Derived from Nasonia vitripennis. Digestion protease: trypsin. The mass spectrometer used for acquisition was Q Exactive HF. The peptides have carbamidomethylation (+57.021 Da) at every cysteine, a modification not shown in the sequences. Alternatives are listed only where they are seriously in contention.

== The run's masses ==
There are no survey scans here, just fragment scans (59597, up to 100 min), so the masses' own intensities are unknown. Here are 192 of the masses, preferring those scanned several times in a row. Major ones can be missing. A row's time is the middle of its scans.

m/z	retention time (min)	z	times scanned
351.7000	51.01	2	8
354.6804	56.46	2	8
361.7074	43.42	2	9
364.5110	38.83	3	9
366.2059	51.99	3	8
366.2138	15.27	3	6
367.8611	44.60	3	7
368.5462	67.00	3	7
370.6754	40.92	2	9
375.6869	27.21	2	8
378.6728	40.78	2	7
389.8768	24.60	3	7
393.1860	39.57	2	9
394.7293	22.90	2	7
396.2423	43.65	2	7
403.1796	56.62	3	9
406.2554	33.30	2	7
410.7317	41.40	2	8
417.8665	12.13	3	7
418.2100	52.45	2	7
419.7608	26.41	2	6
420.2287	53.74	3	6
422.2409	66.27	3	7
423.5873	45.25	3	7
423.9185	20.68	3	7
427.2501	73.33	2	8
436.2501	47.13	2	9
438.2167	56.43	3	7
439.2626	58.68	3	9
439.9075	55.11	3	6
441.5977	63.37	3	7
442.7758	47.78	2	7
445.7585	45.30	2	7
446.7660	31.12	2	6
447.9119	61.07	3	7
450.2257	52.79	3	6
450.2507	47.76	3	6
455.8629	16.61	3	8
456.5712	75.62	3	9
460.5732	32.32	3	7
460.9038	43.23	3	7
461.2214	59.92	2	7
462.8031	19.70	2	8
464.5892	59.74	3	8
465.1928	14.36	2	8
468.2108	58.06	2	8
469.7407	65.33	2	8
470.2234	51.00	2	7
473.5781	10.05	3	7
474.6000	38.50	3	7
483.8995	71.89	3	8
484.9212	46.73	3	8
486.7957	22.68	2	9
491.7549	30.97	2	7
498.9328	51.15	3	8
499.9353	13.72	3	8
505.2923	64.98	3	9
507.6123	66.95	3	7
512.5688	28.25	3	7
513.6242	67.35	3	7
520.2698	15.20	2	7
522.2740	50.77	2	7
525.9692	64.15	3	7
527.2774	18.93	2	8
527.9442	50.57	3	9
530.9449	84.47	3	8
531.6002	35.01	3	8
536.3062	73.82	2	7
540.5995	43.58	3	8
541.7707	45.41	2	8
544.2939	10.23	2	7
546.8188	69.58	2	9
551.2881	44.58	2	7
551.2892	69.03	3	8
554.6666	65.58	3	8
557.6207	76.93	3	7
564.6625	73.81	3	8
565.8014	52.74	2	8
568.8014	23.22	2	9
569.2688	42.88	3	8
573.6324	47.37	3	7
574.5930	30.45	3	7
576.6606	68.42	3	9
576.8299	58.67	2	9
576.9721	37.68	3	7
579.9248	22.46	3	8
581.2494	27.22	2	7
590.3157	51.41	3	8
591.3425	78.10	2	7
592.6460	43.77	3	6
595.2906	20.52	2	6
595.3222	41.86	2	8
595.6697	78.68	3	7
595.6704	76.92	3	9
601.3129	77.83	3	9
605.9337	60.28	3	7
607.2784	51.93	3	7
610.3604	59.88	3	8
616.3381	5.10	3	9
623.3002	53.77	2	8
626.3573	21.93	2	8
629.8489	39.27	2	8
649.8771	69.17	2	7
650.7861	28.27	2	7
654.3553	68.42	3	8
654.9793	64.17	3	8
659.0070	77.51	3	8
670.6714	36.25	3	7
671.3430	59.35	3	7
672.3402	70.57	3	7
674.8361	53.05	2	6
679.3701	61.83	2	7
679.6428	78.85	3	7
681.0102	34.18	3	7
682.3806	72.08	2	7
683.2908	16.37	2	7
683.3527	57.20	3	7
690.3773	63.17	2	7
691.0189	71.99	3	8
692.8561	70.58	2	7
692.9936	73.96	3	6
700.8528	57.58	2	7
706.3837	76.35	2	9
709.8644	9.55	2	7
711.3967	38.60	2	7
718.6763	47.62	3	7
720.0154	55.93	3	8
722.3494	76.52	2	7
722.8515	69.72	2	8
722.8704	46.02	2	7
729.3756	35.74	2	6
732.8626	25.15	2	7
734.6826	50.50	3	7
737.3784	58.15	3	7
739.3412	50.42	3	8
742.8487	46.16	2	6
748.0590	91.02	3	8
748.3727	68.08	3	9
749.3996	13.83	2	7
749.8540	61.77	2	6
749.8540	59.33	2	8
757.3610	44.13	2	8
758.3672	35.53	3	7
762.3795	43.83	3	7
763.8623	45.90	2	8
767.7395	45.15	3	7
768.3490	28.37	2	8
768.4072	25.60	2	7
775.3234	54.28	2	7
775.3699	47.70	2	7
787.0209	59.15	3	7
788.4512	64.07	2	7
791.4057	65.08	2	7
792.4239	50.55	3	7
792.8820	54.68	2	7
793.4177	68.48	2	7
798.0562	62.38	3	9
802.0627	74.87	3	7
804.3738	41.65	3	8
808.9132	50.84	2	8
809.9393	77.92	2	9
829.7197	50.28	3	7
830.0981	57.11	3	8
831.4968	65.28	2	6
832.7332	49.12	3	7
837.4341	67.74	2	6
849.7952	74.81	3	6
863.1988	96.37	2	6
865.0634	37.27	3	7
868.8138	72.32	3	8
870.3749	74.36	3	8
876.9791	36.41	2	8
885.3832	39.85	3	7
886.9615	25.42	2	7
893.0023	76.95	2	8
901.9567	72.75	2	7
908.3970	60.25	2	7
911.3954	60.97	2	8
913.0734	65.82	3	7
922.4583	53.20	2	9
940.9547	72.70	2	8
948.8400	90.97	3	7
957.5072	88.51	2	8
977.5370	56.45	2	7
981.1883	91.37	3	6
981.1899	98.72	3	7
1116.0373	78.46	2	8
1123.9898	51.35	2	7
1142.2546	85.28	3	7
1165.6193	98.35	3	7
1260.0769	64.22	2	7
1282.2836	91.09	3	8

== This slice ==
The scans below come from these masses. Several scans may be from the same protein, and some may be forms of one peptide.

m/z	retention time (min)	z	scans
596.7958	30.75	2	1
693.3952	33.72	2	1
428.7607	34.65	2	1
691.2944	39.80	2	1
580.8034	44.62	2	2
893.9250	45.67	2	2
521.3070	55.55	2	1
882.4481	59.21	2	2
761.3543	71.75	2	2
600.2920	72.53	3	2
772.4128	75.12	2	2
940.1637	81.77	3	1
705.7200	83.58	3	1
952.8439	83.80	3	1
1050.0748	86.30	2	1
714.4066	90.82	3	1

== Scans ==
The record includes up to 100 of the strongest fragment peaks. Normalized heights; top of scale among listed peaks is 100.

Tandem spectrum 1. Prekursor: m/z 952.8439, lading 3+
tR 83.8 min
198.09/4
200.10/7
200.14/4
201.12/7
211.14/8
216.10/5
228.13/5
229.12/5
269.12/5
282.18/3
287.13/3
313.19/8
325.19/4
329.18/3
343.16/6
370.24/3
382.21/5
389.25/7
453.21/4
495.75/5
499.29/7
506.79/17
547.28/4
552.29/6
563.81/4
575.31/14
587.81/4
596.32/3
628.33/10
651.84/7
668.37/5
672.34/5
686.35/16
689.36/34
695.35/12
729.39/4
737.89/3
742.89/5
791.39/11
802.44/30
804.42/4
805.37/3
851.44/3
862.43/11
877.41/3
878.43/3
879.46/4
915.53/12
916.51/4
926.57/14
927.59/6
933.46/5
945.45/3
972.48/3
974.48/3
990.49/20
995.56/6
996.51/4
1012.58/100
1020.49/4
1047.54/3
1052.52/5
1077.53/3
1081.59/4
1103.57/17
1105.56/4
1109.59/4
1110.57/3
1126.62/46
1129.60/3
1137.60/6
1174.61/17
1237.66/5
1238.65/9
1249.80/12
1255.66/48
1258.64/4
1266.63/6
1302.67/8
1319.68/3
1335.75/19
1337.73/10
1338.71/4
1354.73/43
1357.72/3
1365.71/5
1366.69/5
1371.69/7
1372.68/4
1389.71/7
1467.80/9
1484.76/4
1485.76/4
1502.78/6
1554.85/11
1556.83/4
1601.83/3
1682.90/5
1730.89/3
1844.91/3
Suggested sequence: LGKAEEYAQLAQSIVENPLLNGETIR, very high
Fragment ions: y3 = 389.25, y5 = 575.31, y6 = 689.36, y7 = 802.44, y8 = 915.53, y9 = 1012.58, y9 2+ = 506.79, y10 = 1126.62, y10 2+ = 563.81, y11 = 1255.66, y12 = 1354.73, y13 = 1467.80, y14 = 1554.85, y15 = 1682.90, b4 = 370.24, b5 = 499.29, b6 = 628.33, b7 = 791.39, b8 = 862.43, b9 = 990.49, b9 2+ = 495.75, b10 = 1103.57, b10 2+ = 552.29, b11 = 1174.61, b11 2+ = 587.81, b12 = 1302.67, b12 2+ = 651.84, b13 = 1389.71, b13 2+ = 695.35, b14 = 1502.78, b15 = 1601.83, b16 = 1730.89, y9-NH3 = 995.56, y10-NH3 = 1109.59, y11-H2O = 1237.66, y11-NH3 = 1238.65, b3-NH3 = 282.18, b9-H2O = 972.48, b13-H2O = 1371.69, b13-NH3 = 1372.68, b13-H2O 2+ = 686.35, b14-H2O = 1484.76, b14-NH3 = 1485.76, b14-H2O 2+ = 742.89, QS-H2O internal = 198.09, AQ internal = 200.10, KA internal = 200.14, SI internal = 201.12, PL internal = 211.14, QS internal = 216.10, LN internal = 228.13, VE internal = 229.12, AQS-H2O internal = 269.12, AQS internal = 287.13, AQL internal = 313.19, NPL internal = 325.19, KAE internal = 329.18, VEN internal = 343.16

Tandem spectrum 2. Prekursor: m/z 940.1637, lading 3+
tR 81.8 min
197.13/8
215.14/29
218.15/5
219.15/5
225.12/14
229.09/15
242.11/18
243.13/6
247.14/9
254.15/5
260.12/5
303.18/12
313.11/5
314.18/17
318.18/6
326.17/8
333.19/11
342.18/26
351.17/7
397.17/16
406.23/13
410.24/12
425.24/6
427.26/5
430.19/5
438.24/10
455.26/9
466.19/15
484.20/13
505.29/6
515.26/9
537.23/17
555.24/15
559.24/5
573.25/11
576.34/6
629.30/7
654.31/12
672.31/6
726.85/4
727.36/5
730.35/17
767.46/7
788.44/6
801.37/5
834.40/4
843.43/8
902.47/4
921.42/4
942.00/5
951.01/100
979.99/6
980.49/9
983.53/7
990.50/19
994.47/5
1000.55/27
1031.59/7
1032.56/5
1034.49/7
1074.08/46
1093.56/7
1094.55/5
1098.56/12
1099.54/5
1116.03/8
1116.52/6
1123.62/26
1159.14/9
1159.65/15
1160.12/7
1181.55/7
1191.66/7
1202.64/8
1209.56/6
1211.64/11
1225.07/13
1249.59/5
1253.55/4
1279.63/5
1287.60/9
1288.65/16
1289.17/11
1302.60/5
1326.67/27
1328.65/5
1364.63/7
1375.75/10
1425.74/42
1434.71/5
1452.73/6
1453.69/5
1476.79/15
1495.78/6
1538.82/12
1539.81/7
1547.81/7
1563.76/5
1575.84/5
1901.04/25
Suggested sequence: ELGDSAVFVPLDVTSEKDVQLAVSTAK, very high
Fragment ions: y2 = 218.15, y4 = 406.23, y5 = 505.29, y6 = 576.34, y10 = 1031.59, y11 = 1159.65, y13 = 1375.75, y14 = 1476.79, y15 = 1575.84, y15 2+ = 788.44, y18 = 1901.04, y18 2+ = 951.01, y19 2+ = 1000.55, y20 2+ = 1074.08, y21 2+ = 1123.62, y22 2+ = 1159.14, y23 2+ = 1202.64, y25 2+ = 1288.65, b2 = 243.13, b6 = 573.25, b7 = 672.31, y18-H2O 2+ = 942.00, b2-H2O = 225.12, b4-H2O = 397.17, b5-H2O = 484.20, b6-H2O = 555.24, b7-H2O = 654.31, b8-H2O = 801.37, b14-H2O = 1425.74, a2 = 215.14, VP internal = 197.13, VF-CO internal = 219.15, VF internal = 247.14, AVF internal = 318.18, PLD internal = 326.17, VPLD internal = 425.24
Probable second peptide in the scan: STAISMYFELDAKDCVFITNPDQR/3 at m/z 941.11, with b3 = 260.12, y2 = 303.18, y4 = 515.26, y5 = 629.30, y6 = 730.35, y7 = 843.43, y8 = 990.50, y10 = 1249.59, y11 = 1364.63, y13 = 1563.76

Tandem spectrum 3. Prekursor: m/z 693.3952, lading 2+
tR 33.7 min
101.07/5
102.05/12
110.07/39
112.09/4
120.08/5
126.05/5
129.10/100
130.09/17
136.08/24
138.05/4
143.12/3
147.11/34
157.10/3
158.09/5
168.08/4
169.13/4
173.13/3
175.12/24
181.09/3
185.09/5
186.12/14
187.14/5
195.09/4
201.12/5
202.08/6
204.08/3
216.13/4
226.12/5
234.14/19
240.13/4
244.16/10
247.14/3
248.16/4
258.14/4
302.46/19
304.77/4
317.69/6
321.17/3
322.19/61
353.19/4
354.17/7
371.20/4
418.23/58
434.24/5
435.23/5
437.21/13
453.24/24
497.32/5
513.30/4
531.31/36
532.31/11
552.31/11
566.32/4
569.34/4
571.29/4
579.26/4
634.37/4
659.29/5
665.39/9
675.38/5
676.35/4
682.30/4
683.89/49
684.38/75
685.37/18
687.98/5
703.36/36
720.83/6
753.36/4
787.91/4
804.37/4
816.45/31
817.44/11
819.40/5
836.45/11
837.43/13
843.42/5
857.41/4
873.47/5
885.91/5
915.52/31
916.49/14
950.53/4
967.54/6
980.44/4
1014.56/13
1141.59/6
Suggested sequence: QGGKVVIGDLPSSK picked at isotope +1, very high
Fragment ions: y1 = 147.11, y2 = 234.14, y3 = 321.17, y4 = 418.23, y5 = 531.31, y7 = 703.36, y8 = 816.45, y9 = 915.52, b4 = 371.20, b6 = 569.34, b10 = 967.54, y1-H2O = 129.10, y1-NH3 = 130.09, y2-H2O = 216.13, y5-H2O = 513.30, b2-H2O = 168.08, b4-H2O = 353.19, b4-NH3 = 354.17, b5-NH3 = 453.24, b6-NH3 = 552.31, b7-NH3 = 665.39, b9-H2O = 836.45, b10-NH3 = 950.53, a1 = 101.07, a2 = 158.09, precursor-H2O 2+ = 683.89, precursor-NH3 2+ = 684.38, PS-CO internal = 157.10, PS internal = 185.09, GK internal = 186.12

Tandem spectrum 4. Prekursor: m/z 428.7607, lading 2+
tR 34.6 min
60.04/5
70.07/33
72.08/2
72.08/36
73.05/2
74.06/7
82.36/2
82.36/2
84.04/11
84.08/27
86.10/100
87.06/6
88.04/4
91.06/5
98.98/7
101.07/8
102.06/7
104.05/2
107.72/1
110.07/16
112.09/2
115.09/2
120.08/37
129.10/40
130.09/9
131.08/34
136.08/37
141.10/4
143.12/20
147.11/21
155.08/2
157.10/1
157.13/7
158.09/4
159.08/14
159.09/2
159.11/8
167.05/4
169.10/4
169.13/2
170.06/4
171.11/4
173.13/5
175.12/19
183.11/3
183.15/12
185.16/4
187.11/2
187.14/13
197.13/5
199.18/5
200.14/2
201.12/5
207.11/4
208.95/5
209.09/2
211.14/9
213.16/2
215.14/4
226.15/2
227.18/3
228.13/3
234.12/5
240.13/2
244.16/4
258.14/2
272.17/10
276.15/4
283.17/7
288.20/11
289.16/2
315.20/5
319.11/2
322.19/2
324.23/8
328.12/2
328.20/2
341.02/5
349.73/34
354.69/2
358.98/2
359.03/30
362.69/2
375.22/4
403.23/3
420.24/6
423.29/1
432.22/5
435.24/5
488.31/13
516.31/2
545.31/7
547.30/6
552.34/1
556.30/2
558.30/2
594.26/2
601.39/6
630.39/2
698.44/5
Suggested sequence: SAPLLVEK, very high
Fragment ions: y1 = 147.11, y2 = 276.15, y3 = 375.22, y4 = 488.31, y5 = 601.39, y6 = 698.44, y6 2+ = 349.73, b2 = 159.08, y1-H2O = 129.10, y1-NH3 = 130.09, y2-H2O = 258.14, a1 = 60.04, a2 = 131.08, a3 = 228.13, PLL internal = 324.23, PLLV internal = 423.29, PLLVE internal = 552.34, immonium P = 70.07, immonium V = 72.08, immonium E-H2O = 84.04, immonium K-NH3 = 84.08, immonium L/I = 86.10, immonium E = 102.06

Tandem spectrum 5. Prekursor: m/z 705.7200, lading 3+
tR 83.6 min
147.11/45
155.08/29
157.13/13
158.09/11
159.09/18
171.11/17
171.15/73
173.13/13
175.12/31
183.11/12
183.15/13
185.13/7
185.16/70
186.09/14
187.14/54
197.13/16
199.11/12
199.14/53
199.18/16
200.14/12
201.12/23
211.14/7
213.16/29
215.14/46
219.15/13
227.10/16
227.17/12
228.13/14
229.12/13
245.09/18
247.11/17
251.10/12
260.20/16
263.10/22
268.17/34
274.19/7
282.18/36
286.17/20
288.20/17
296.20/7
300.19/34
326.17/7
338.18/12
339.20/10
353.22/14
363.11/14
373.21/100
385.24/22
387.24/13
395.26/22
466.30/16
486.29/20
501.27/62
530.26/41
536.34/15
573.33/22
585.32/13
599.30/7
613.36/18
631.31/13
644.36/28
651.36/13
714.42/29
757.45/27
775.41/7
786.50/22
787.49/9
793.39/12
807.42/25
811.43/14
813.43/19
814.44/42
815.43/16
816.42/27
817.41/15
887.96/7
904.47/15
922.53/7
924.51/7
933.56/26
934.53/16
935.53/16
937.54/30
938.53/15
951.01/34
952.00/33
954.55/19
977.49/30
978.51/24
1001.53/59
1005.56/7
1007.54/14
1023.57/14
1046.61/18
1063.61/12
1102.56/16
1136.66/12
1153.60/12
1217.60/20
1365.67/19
Suggested sequence: VVTIAPGLFDTPM[Oxidation]LASLPEK, very high
Fragment ions: y1 = 147.11, y3 = 373.21, y4 = 486.29, y5 = 573.33, y6 = 644.36, y7 = 757.45, y8 = 904.47, y9 = 1001.53, y9 2+ = 501.27, y10 = 1102.56, y11 = 1217.60, y15 2+ = 816.42, b2 = 199.14, b3 = 300.19, y15-H2O 2+ = 807.42, b3-H2O = 282.18, b4-H2O = 395.26, b5-H2O = 466.30, a2 = 171.15, PGL internal = 268.17, TIA internal = 286.17, IAPG internal = 339.20, VTIA internal = 385.24, PGLFD internal = 530.26, PGLFDT internal = 631.31
Probable second peptide in the scan: VLIDRLPDTLYYDLYIK/3 at m/z 705.06, with b2 = 213.16, y2 = 260.20, y6 = 814.44, b8 = 922.53, y7 = 977.49, b10 = 1136.66

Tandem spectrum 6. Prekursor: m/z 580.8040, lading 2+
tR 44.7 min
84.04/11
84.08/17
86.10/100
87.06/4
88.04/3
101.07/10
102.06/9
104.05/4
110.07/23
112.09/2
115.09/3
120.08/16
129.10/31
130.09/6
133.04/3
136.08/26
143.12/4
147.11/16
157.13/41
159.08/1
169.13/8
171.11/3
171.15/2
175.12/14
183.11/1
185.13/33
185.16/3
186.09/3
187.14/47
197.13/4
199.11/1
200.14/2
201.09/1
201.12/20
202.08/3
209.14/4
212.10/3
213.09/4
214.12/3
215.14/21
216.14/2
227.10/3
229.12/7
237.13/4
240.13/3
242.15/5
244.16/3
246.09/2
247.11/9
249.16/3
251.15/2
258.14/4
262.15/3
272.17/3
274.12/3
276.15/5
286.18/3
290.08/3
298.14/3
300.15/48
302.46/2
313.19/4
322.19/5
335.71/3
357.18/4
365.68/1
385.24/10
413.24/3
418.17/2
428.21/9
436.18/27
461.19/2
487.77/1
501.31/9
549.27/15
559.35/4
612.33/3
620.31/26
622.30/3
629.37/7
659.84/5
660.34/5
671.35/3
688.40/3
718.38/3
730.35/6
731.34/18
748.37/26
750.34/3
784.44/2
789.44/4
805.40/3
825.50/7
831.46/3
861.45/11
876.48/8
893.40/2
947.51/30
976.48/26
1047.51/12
Suggested sequence: LADIQAICEK, very high
Fragment ions: y1 = 147.11, y2 = 276.15, y3 = 436.18, y4 = 549.27, y5 = 620.31, y6 = 748.37, y7 = 861.45, y8 = 976.48, y9 = 1047.51, b2 = 185.13, b3 = 300.15, b4 = 413.24, b6 = 612.33, y1-H2O = 129.10, y1-NH3 = 130.09, y2-H2O = 258.14, y3-H2O = 418.17, y6-H2O = 730.35, y6-NH3 = 731.34, y6-H2O 2+ = 365.68, a2 = 157.13, a4 = 385.24, DI-CO internal = 201.12, DI internal = 229.12, IQ internal = 242.15, IC internal = 274.12, CE internal = 290.08, IQA internal = 313.19, DIQ internal = 357.18, ADIQ internal = 428.21, immonium E-H2O = 84.04, immonium K-NH3 = 84.08, immonium L/I = 86.10, immonium D = 88.04, immonium Q = 101.07, immonium E = 102.06, immonium C(cam) = 133.04
Probable second peptide in the scan: TIASTEAIISR/2 at m/z 581.33, with y1 = 175.12, b2 = 215.14, y2 = 262.15, b3 = 286.18, y5 = 559.35, y6 = 688.40, y7 = 789.44, y8 = 876.48, y9 = 947.51

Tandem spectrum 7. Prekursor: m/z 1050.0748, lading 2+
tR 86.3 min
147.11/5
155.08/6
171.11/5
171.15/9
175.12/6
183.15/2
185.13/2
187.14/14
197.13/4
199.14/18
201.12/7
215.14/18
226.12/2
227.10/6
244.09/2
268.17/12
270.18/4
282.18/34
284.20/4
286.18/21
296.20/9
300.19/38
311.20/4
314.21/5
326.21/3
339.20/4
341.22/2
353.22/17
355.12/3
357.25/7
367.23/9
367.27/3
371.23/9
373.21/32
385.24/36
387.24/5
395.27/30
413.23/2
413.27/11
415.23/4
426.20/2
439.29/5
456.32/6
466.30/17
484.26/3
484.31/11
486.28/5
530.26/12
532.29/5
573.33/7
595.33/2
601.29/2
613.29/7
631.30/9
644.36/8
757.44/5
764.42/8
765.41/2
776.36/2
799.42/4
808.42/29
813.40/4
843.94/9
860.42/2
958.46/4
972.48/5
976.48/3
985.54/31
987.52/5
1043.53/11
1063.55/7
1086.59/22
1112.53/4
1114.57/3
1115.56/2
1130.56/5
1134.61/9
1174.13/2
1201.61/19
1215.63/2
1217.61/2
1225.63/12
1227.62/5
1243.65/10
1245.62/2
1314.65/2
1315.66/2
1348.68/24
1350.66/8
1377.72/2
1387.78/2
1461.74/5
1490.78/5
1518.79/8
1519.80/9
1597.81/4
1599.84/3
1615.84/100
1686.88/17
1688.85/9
Compared with scan 5, this peptide measures about 16.00 Da lighter. The peaks in common include scan 5's b2, b3, y1, y3, y4, y5, y6 and y7. Shifted by that mass, divided by the ion's charge: that scan's y9 to 985.54, y11 to 1201.61, y15 2+ to 808.42.
Suggested sequence: VVTIAPGLFDTPMLASLPEK, very high
Fragment ions: y1 = 147.11, y3 = 373.21, y4 = 486.28, y5 = 573.33, y6 = 644.36, y7 = 757.44, y9 = 985.54, y10 = 1086.59, y11 = 1201.61, y12 = 1348.68, y14 = 1518.79, y15 = 1615.84, y15 2+ = 808.42, y16 = 1686.88, y16 2+ = 843.94, b2 = 199.14, b3 = 300.19, b4 = 413.27, b5 = 484.31, y15-H2O = 1597.81, y15-H2O 2+ = 799.42, b3-H2O = 282.18, b4-H2O = 395.27, b5-H2O = 466.30, a2 = 171.15, a5 = 456.32, PG internal = 155.08, GL internal = 171.11, IA internal = 185.13, TI-CO internal = 187.14, TI-H2O internal = 197.13, VT internal = 201.12, TI internal = 215.14, APG internal = 226.12, PE internal = 227.10, PGL internal = 268.17, TIA internal = 286.18, VTI-H2O internal = 296.20, VTI internal = 314.21, IAPG internal = 339.20, PGLF internal = 415.23, PGLFD internal = 530.26, PGLFDT internal = 631.30, y14 isotope = 1519.80

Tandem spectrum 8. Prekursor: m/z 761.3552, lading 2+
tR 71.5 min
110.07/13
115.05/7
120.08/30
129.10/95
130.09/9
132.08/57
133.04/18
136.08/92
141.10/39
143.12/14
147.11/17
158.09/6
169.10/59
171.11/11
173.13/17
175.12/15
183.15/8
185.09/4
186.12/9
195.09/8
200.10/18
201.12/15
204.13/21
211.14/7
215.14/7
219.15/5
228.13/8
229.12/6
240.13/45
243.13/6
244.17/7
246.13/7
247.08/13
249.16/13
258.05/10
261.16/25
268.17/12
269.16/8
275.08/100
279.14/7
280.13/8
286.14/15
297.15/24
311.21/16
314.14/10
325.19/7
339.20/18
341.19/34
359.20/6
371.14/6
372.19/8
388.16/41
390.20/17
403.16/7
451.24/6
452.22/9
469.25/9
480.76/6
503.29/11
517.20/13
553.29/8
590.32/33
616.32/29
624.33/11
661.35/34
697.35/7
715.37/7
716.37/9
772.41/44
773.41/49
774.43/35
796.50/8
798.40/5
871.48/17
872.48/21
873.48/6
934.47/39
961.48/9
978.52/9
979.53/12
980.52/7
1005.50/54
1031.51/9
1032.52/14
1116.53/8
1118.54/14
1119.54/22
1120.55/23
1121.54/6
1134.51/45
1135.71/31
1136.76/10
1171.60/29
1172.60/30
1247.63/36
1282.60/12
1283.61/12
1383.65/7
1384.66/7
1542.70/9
Suggested sequence: NCLEACLASLEGGK, very high
Fragment ions: y1 = 147.11, y2 = 204.13, y3 = 261.16, y4 = 390.20, y5 = 503.29, y6 = 590.32, y7 = 661.35, y9 = 934.47, y10 = 1005.50, y12 = 1247.63, b2 = 275.08, b3 = 388.16, y1-H2O = 129.10, y1-NH3 = 130.09, y2-H2O = 186.12, y4-H2O = 372.19, y11-H2O = 1116.53, b2-NH3 = 258.05, b3-NH3 = 371.14, a2 = 247.08, CLE internal = 403.16, immonium C(cam) = 133.04

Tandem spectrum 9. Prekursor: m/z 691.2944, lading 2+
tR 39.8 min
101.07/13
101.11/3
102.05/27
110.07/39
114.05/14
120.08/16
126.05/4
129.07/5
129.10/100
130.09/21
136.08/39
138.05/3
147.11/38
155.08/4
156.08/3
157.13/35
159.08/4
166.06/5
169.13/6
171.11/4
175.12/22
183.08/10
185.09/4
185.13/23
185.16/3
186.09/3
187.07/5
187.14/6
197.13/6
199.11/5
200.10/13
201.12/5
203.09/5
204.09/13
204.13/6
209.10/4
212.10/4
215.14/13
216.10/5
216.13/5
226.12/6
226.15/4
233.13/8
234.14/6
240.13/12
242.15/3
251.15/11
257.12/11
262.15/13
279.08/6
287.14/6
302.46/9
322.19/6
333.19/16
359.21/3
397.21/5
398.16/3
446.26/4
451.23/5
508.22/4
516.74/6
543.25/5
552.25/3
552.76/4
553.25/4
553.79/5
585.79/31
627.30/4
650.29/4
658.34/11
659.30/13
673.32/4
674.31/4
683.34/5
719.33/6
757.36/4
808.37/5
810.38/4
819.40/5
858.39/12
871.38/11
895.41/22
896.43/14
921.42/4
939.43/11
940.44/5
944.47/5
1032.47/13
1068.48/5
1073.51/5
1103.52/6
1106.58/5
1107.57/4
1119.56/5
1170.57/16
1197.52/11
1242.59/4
Suggested sequence: M[Oxidation]MAHSLEDFER, moderate / MM[Oxidation]AHSLEDFER, very low
Fragment ions, assuming the first: y1 = 175.12, y3 = 451.23, y6 = 808.37, y7 = 895.41, y8 = 1032.47, y8 2+ = 516.74, y9 = 1103.52, y9 2+ = 552.25, b2 = 279.08, y2-NH3 = 287.14, y8-NH3 2+ = 508.22, y9-H2O 2+ = 543.25, immonium E = 102.05, immonium H = 110.07, immonium F = 120.08, y9 2+ isotope = 552.76

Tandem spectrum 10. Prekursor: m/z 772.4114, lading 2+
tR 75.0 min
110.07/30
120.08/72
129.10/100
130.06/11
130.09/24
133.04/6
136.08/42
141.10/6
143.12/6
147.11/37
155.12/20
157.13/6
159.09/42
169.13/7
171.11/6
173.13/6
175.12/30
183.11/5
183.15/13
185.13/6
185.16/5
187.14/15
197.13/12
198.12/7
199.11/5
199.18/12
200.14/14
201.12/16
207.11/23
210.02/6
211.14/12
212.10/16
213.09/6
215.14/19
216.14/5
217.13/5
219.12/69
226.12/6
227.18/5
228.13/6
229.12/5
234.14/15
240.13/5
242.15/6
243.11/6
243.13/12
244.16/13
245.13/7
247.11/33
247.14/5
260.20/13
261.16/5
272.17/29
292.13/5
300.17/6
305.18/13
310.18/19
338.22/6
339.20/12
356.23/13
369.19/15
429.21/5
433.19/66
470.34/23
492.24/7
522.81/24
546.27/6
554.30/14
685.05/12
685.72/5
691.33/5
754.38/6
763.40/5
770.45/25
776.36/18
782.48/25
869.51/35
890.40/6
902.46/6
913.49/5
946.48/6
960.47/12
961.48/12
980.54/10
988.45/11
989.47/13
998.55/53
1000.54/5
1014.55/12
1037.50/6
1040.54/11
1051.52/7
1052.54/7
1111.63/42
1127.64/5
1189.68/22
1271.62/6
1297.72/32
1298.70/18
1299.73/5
Suggested sequence: M[Oxidation]VWIESPTNPLLK, very high
Fragment ions: y1 = 147.11, y2 = 260.20, y4 = 470.34, y7 = 782.48, y8 = 869.51, y9 = 998.55, y10 = 1111.63, y11 = 1297.72, b2 = 247.11, b3 = 433.19, b4 = 546.27, b8 = 960.47, y1-H2O = 129.10, y1-NH3 = 130.09, y9-H2O = 980.54, b2-CH4SO = 183.11, b3-CH4SO = 369.19, a2 = 219.12, precursor-H2O 2+ = 763.40, WIE internal = 429.21, immonium W = 159.09
Probable second peptide in the scan: KLNPETALFIIASK/2 at m/z 772.95, with y2 = 234.14, y3 = 305.18, b3 = 356.23, b10 = 1127.64, y11 = 1189.68

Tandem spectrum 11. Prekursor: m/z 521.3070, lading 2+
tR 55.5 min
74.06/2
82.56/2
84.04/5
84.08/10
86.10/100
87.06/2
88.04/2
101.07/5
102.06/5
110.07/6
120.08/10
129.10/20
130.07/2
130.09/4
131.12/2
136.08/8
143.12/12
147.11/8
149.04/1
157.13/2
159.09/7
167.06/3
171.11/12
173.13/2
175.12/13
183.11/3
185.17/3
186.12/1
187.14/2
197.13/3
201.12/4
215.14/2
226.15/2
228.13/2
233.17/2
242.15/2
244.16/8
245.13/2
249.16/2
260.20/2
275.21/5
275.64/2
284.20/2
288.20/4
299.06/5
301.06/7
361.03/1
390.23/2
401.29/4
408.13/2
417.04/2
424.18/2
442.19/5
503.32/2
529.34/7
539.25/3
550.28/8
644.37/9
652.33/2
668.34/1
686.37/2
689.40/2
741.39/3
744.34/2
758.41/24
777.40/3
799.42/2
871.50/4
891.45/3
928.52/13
Suggested sequence: LGINDQLIR, very high
Fragment ions: y1 = 175.12, y2 = 288.20, y3 = 401.29, y4 = 529.34, y5 = 644.37, y6 = 758.41, y7 = 871.50, y8 = 928.52, b2 = 171.11, b3 = 284.20, y6-NH3 = 741.39, a2 = 143.12, IN internal = 228.13, QL internal = 242.15, immonium Q-NH3 = 84.04, immonium L/I = 86.10, immonium N = 87.06, immonium D = 88.04, immonium Q = 101.07

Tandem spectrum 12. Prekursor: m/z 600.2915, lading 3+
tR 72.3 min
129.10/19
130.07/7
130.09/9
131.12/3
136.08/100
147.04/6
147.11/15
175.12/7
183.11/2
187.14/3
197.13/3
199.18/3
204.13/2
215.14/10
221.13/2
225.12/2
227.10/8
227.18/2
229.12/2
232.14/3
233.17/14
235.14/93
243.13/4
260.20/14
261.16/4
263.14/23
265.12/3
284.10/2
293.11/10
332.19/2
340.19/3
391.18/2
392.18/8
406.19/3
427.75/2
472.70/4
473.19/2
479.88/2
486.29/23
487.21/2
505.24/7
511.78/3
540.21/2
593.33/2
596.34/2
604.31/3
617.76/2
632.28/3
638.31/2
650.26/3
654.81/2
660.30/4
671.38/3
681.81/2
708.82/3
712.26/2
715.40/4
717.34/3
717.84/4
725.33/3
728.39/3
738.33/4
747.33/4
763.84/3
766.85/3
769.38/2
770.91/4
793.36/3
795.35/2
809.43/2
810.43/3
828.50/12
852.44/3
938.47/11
Suggested sequence: not identified

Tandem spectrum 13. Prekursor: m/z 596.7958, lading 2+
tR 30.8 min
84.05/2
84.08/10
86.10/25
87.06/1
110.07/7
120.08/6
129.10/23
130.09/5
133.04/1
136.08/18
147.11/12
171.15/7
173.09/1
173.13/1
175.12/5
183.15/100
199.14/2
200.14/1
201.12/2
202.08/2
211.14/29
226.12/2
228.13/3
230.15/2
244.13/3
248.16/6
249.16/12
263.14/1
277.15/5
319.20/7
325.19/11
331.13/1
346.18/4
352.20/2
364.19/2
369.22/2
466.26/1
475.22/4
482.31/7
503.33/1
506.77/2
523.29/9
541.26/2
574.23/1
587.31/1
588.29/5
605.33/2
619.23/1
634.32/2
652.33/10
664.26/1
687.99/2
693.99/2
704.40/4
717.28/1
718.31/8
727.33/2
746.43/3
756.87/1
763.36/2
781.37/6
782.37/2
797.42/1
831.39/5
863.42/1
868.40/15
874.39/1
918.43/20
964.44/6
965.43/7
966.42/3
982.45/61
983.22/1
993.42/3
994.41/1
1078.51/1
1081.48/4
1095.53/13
Suggested sequence: PINSEEGFATK, very high
Fragment ions: y1 = 147.11, y2 = 248.16, y3 = 319.20, y4 = 466.26, y5 = 523.29, y6 = 652.33, y7 = 781.37, y8 = 868.40, y9 = 982.45, y10 = 1095.53, b2 = 211.14, b3 = 325.19, b5 = 541.26, b7 = 727.33, b8 = 874.39, y1-H2O = 129.10, y1-NH3 = 130.09, y2-H2O = 230.15, y6-H2O = 634.32, y7-H2O = 763.36, y9-H2O = 964.44, y9-NH3 = 965.43, y10-NH3 = 1078.51, a2 = 183.15, precursor-NH3 2+ = 588.29, AT internal = 173.09, IN-CO internal = 200.14, NS internal = 202.08, IN internal = 228.13, NSE internal = 331.13, immonium E-H2O = 84.05, immonium K-NH3 = 84.08, immonium L/I = 86.10, immonium N = 87.06, immonium F = 120.08
Probable second peptide in the scan: IYSINEGNER/2 at m/z 597.79, with y1 = 175.12, b2 = 277.15, b3 = 364.19, y4 = 475.22, y6 = 718.31, y7 = 831.39, y8 = 918.43, y9 = 1081.48

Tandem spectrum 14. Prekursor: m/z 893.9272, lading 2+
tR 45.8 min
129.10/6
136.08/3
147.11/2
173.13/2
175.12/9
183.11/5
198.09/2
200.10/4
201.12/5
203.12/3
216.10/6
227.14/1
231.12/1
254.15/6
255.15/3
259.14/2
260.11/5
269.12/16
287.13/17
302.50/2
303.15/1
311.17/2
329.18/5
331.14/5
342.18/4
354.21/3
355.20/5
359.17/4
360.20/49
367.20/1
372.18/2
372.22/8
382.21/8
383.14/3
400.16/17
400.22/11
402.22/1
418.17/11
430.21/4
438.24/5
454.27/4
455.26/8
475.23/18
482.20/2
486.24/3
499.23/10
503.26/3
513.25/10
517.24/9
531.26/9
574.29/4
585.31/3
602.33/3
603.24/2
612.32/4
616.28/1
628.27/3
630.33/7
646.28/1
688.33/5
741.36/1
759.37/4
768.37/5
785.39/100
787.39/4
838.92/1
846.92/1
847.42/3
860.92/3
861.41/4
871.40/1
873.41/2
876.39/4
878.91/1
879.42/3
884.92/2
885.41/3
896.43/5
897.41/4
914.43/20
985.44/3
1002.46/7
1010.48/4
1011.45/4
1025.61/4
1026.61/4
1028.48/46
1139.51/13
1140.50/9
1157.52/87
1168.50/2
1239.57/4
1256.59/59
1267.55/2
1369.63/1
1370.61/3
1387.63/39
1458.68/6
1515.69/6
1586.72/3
Suggested sequence: LSAGAMVENEPNVDGQR, very high
Fragment ions: y1 = 175.12, y3 = 360.20, y4 = 475.23, y5 = 574.29, y6 = 688.33, y7 = 785.39, y8 = 914.43, y9 = 1028.48, y10 = 1157.52, y11 = 1256.59, y12 = 1387.63, y14 = 1515.69, y15 = 1586.72, b2 = 201.12, b4 = 329.18, b5 = 400.22, b6 = 531.26, b7 = 630.33, b8 = 759.37, b9 = 873.41, b10 = 1002.46, y7-NH3 = 768.37, y8-H2O = 896.43, y8-NH3 = 897.41, y9-H2O = 1010.48, y9-NH3 = 1011.45, y10-H2O = 1139.51, y10-NH3 = 1140.50, y11-NH3 = 1239.57, y12-H2O = 1369.63, y12-NH3 = 1370.61, b2-H2O = 183.11, b3-H2O = 254.15, b4-H2O = 311.17, b5-H2O = 382.21, b6-H2O = 513.25, b7-H2O = 612.32, b8-H2O = 741.36, b10-NH3 = 985.44, a2 = 173.13, a5 = 372.22, a6 = 503.26, a7 = 602.33, precursor-H2O 2+ = 884.92, precursor-NH3 2+ = 885.41, SAG-H2O internal = 198.09, AGA internal = 200.10, MV-CO internal = 203.12, SAG internal = 216.10, MV internal = 231.12, GAM internal = 260.11, SAGA internal = 287.13, AGAM internal = 331.14, GAMV internal = 359.17

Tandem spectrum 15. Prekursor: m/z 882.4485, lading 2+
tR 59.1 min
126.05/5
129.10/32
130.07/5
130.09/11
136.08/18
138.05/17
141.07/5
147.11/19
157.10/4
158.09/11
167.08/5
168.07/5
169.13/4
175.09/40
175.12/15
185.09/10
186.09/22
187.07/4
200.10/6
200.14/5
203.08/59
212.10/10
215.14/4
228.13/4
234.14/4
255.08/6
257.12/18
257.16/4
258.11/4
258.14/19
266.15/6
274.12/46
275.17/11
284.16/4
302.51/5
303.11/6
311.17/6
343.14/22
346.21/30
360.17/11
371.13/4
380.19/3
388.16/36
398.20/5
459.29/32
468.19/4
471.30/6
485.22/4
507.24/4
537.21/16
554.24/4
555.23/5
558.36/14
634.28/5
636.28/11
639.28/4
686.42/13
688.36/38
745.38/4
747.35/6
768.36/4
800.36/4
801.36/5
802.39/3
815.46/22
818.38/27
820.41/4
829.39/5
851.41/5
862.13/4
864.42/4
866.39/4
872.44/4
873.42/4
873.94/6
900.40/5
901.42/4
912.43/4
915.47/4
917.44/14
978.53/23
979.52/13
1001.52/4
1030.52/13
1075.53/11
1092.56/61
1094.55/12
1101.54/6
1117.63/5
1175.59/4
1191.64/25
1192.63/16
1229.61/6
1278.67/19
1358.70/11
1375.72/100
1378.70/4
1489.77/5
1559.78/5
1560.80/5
Suggested sequence: none found

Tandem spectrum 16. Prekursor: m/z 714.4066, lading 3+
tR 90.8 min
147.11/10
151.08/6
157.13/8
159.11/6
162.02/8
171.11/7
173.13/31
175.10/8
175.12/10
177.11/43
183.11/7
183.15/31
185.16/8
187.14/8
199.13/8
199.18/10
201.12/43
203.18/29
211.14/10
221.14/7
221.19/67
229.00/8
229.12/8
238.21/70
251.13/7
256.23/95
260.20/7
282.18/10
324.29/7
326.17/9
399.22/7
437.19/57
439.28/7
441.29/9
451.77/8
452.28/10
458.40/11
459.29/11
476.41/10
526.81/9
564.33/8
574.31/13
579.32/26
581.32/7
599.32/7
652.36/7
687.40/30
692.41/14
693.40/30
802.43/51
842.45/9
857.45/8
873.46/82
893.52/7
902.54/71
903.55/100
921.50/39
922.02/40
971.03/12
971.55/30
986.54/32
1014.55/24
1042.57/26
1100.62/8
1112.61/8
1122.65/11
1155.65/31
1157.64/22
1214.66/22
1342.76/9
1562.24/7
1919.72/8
Suggested sequence: LSVGIETVKDLIADLDQALK, very high
Fragment ions: y1 = 147.11, y2 = 260.20, y4 = 459.29, y5 = 574.31, y6 = 687.40, y7 = 802.43, y8 = 873.46, y9 = 986.54, y11 = 1214.66, y12 = 1342.76, y17 2+ = 921.50, y18 2+ = 971.03, y19 2+ = 1014.55, b2 = 201.12, b10 = 1042.57, b11 = 1155.65, y11-NH3 2+ = 599.32, b2-H2O = 183.11, b3-H2O = 282.18, b5-H2O = 452.28, b6-H2O = 581.32, a2 = 173.13, VGIE internal = 399.22

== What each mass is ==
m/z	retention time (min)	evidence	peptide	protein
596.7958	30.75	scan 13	PINSEEGFATK	cystathionine gamma-lyase (A0A7M7G3L7)
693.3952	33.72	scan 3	QGGKVVIGDLPSSK picked at isotope +1	3-hydroxyacyl-CoA dehydrogenase type-2 (A0A7M7G9I7)
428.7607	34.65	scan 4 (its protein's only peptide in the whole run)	SAPLLVEK	Phosphatidylinositol 3-kinase regulatory subunit alpha (A0A7M7T6N2) (rests on one peptide)
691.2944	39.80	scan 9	M[Oxidation]MAHSLEDFER (site uncertain)	3-hydroxyacyl-CoA dehydrogenase type-2 (A0A7M7G9I7)
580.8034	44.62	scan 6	LADIQAICEK	cystathionine gamma-lyase (A0A7M7G3L7)
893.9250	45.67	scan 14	LSAGAMVENEPNVDGQR	3-hydroxyacyl-CoA dehydrogenase type-2 (A0A7M7G9I7)
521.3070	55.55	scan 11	LGINDQLIR	cystathionine gamma-lyase (A0A7M7G3L7)
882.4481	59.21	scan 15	unlabelled	-
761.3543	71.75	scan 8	NCLEACLASLEGGK	cystathionine gamma-lyase (A0A7M7G3L7)
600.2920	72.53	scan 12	unlabelled	-
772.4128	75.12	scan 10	M[Oxidation]VWIESPTNPLLK	cystathionine gamma-lyase (A0A7M7G3L7)
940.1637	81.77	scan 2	ELGDSAVFVPLDVTSEKDVQLAVSTAK	3-hydroxyacyl-CoA dehydrogenase type-2 (A0A7M7G9I7)
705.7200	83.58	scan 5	VVTIAPGLFDTPM[Oxidation]LASLPEK	3-hydroxyacyl-CoA dehydrogenase type-2 (A0A7M7G9I7)
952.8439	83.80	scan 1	LGKAEEYAQLAQSIVENPLLNGETIR	3-hydroxyacyl-CoA dehydrogenase type-2 (A0A7M7G9I7)
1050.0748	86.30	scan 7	VVTIAPGLFDTPMLASLPEK	3-hydroxyacyl-CoA dehydrogenase type-2 (A0A7M7G9I7)
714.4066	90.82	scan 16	LSVGIETVKDLIADLDQALK	cystathionine gamma-lyase (A0A7M7G3L7)

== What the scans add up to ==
- Scans 1, 2, 3, 5, 7, 9 and 14: 6 peptides of 3-hydroxyacyl-CoA dehydrogenase type-2 (100114736, A0A7M7G9I7). These scans cover residues 27-40, 47-73, 100-110, 125-141, 187-206 and 221-246 of its 255 residues.
- Scans 6, 8, 10, 11, 13 and 16: 6 peptides of cystathionine gamma-lyase (100116486, A0A7M7G3L7). These scans cover residues 2-12, 60-73, 144-166 and 356-384 of its 388 residues.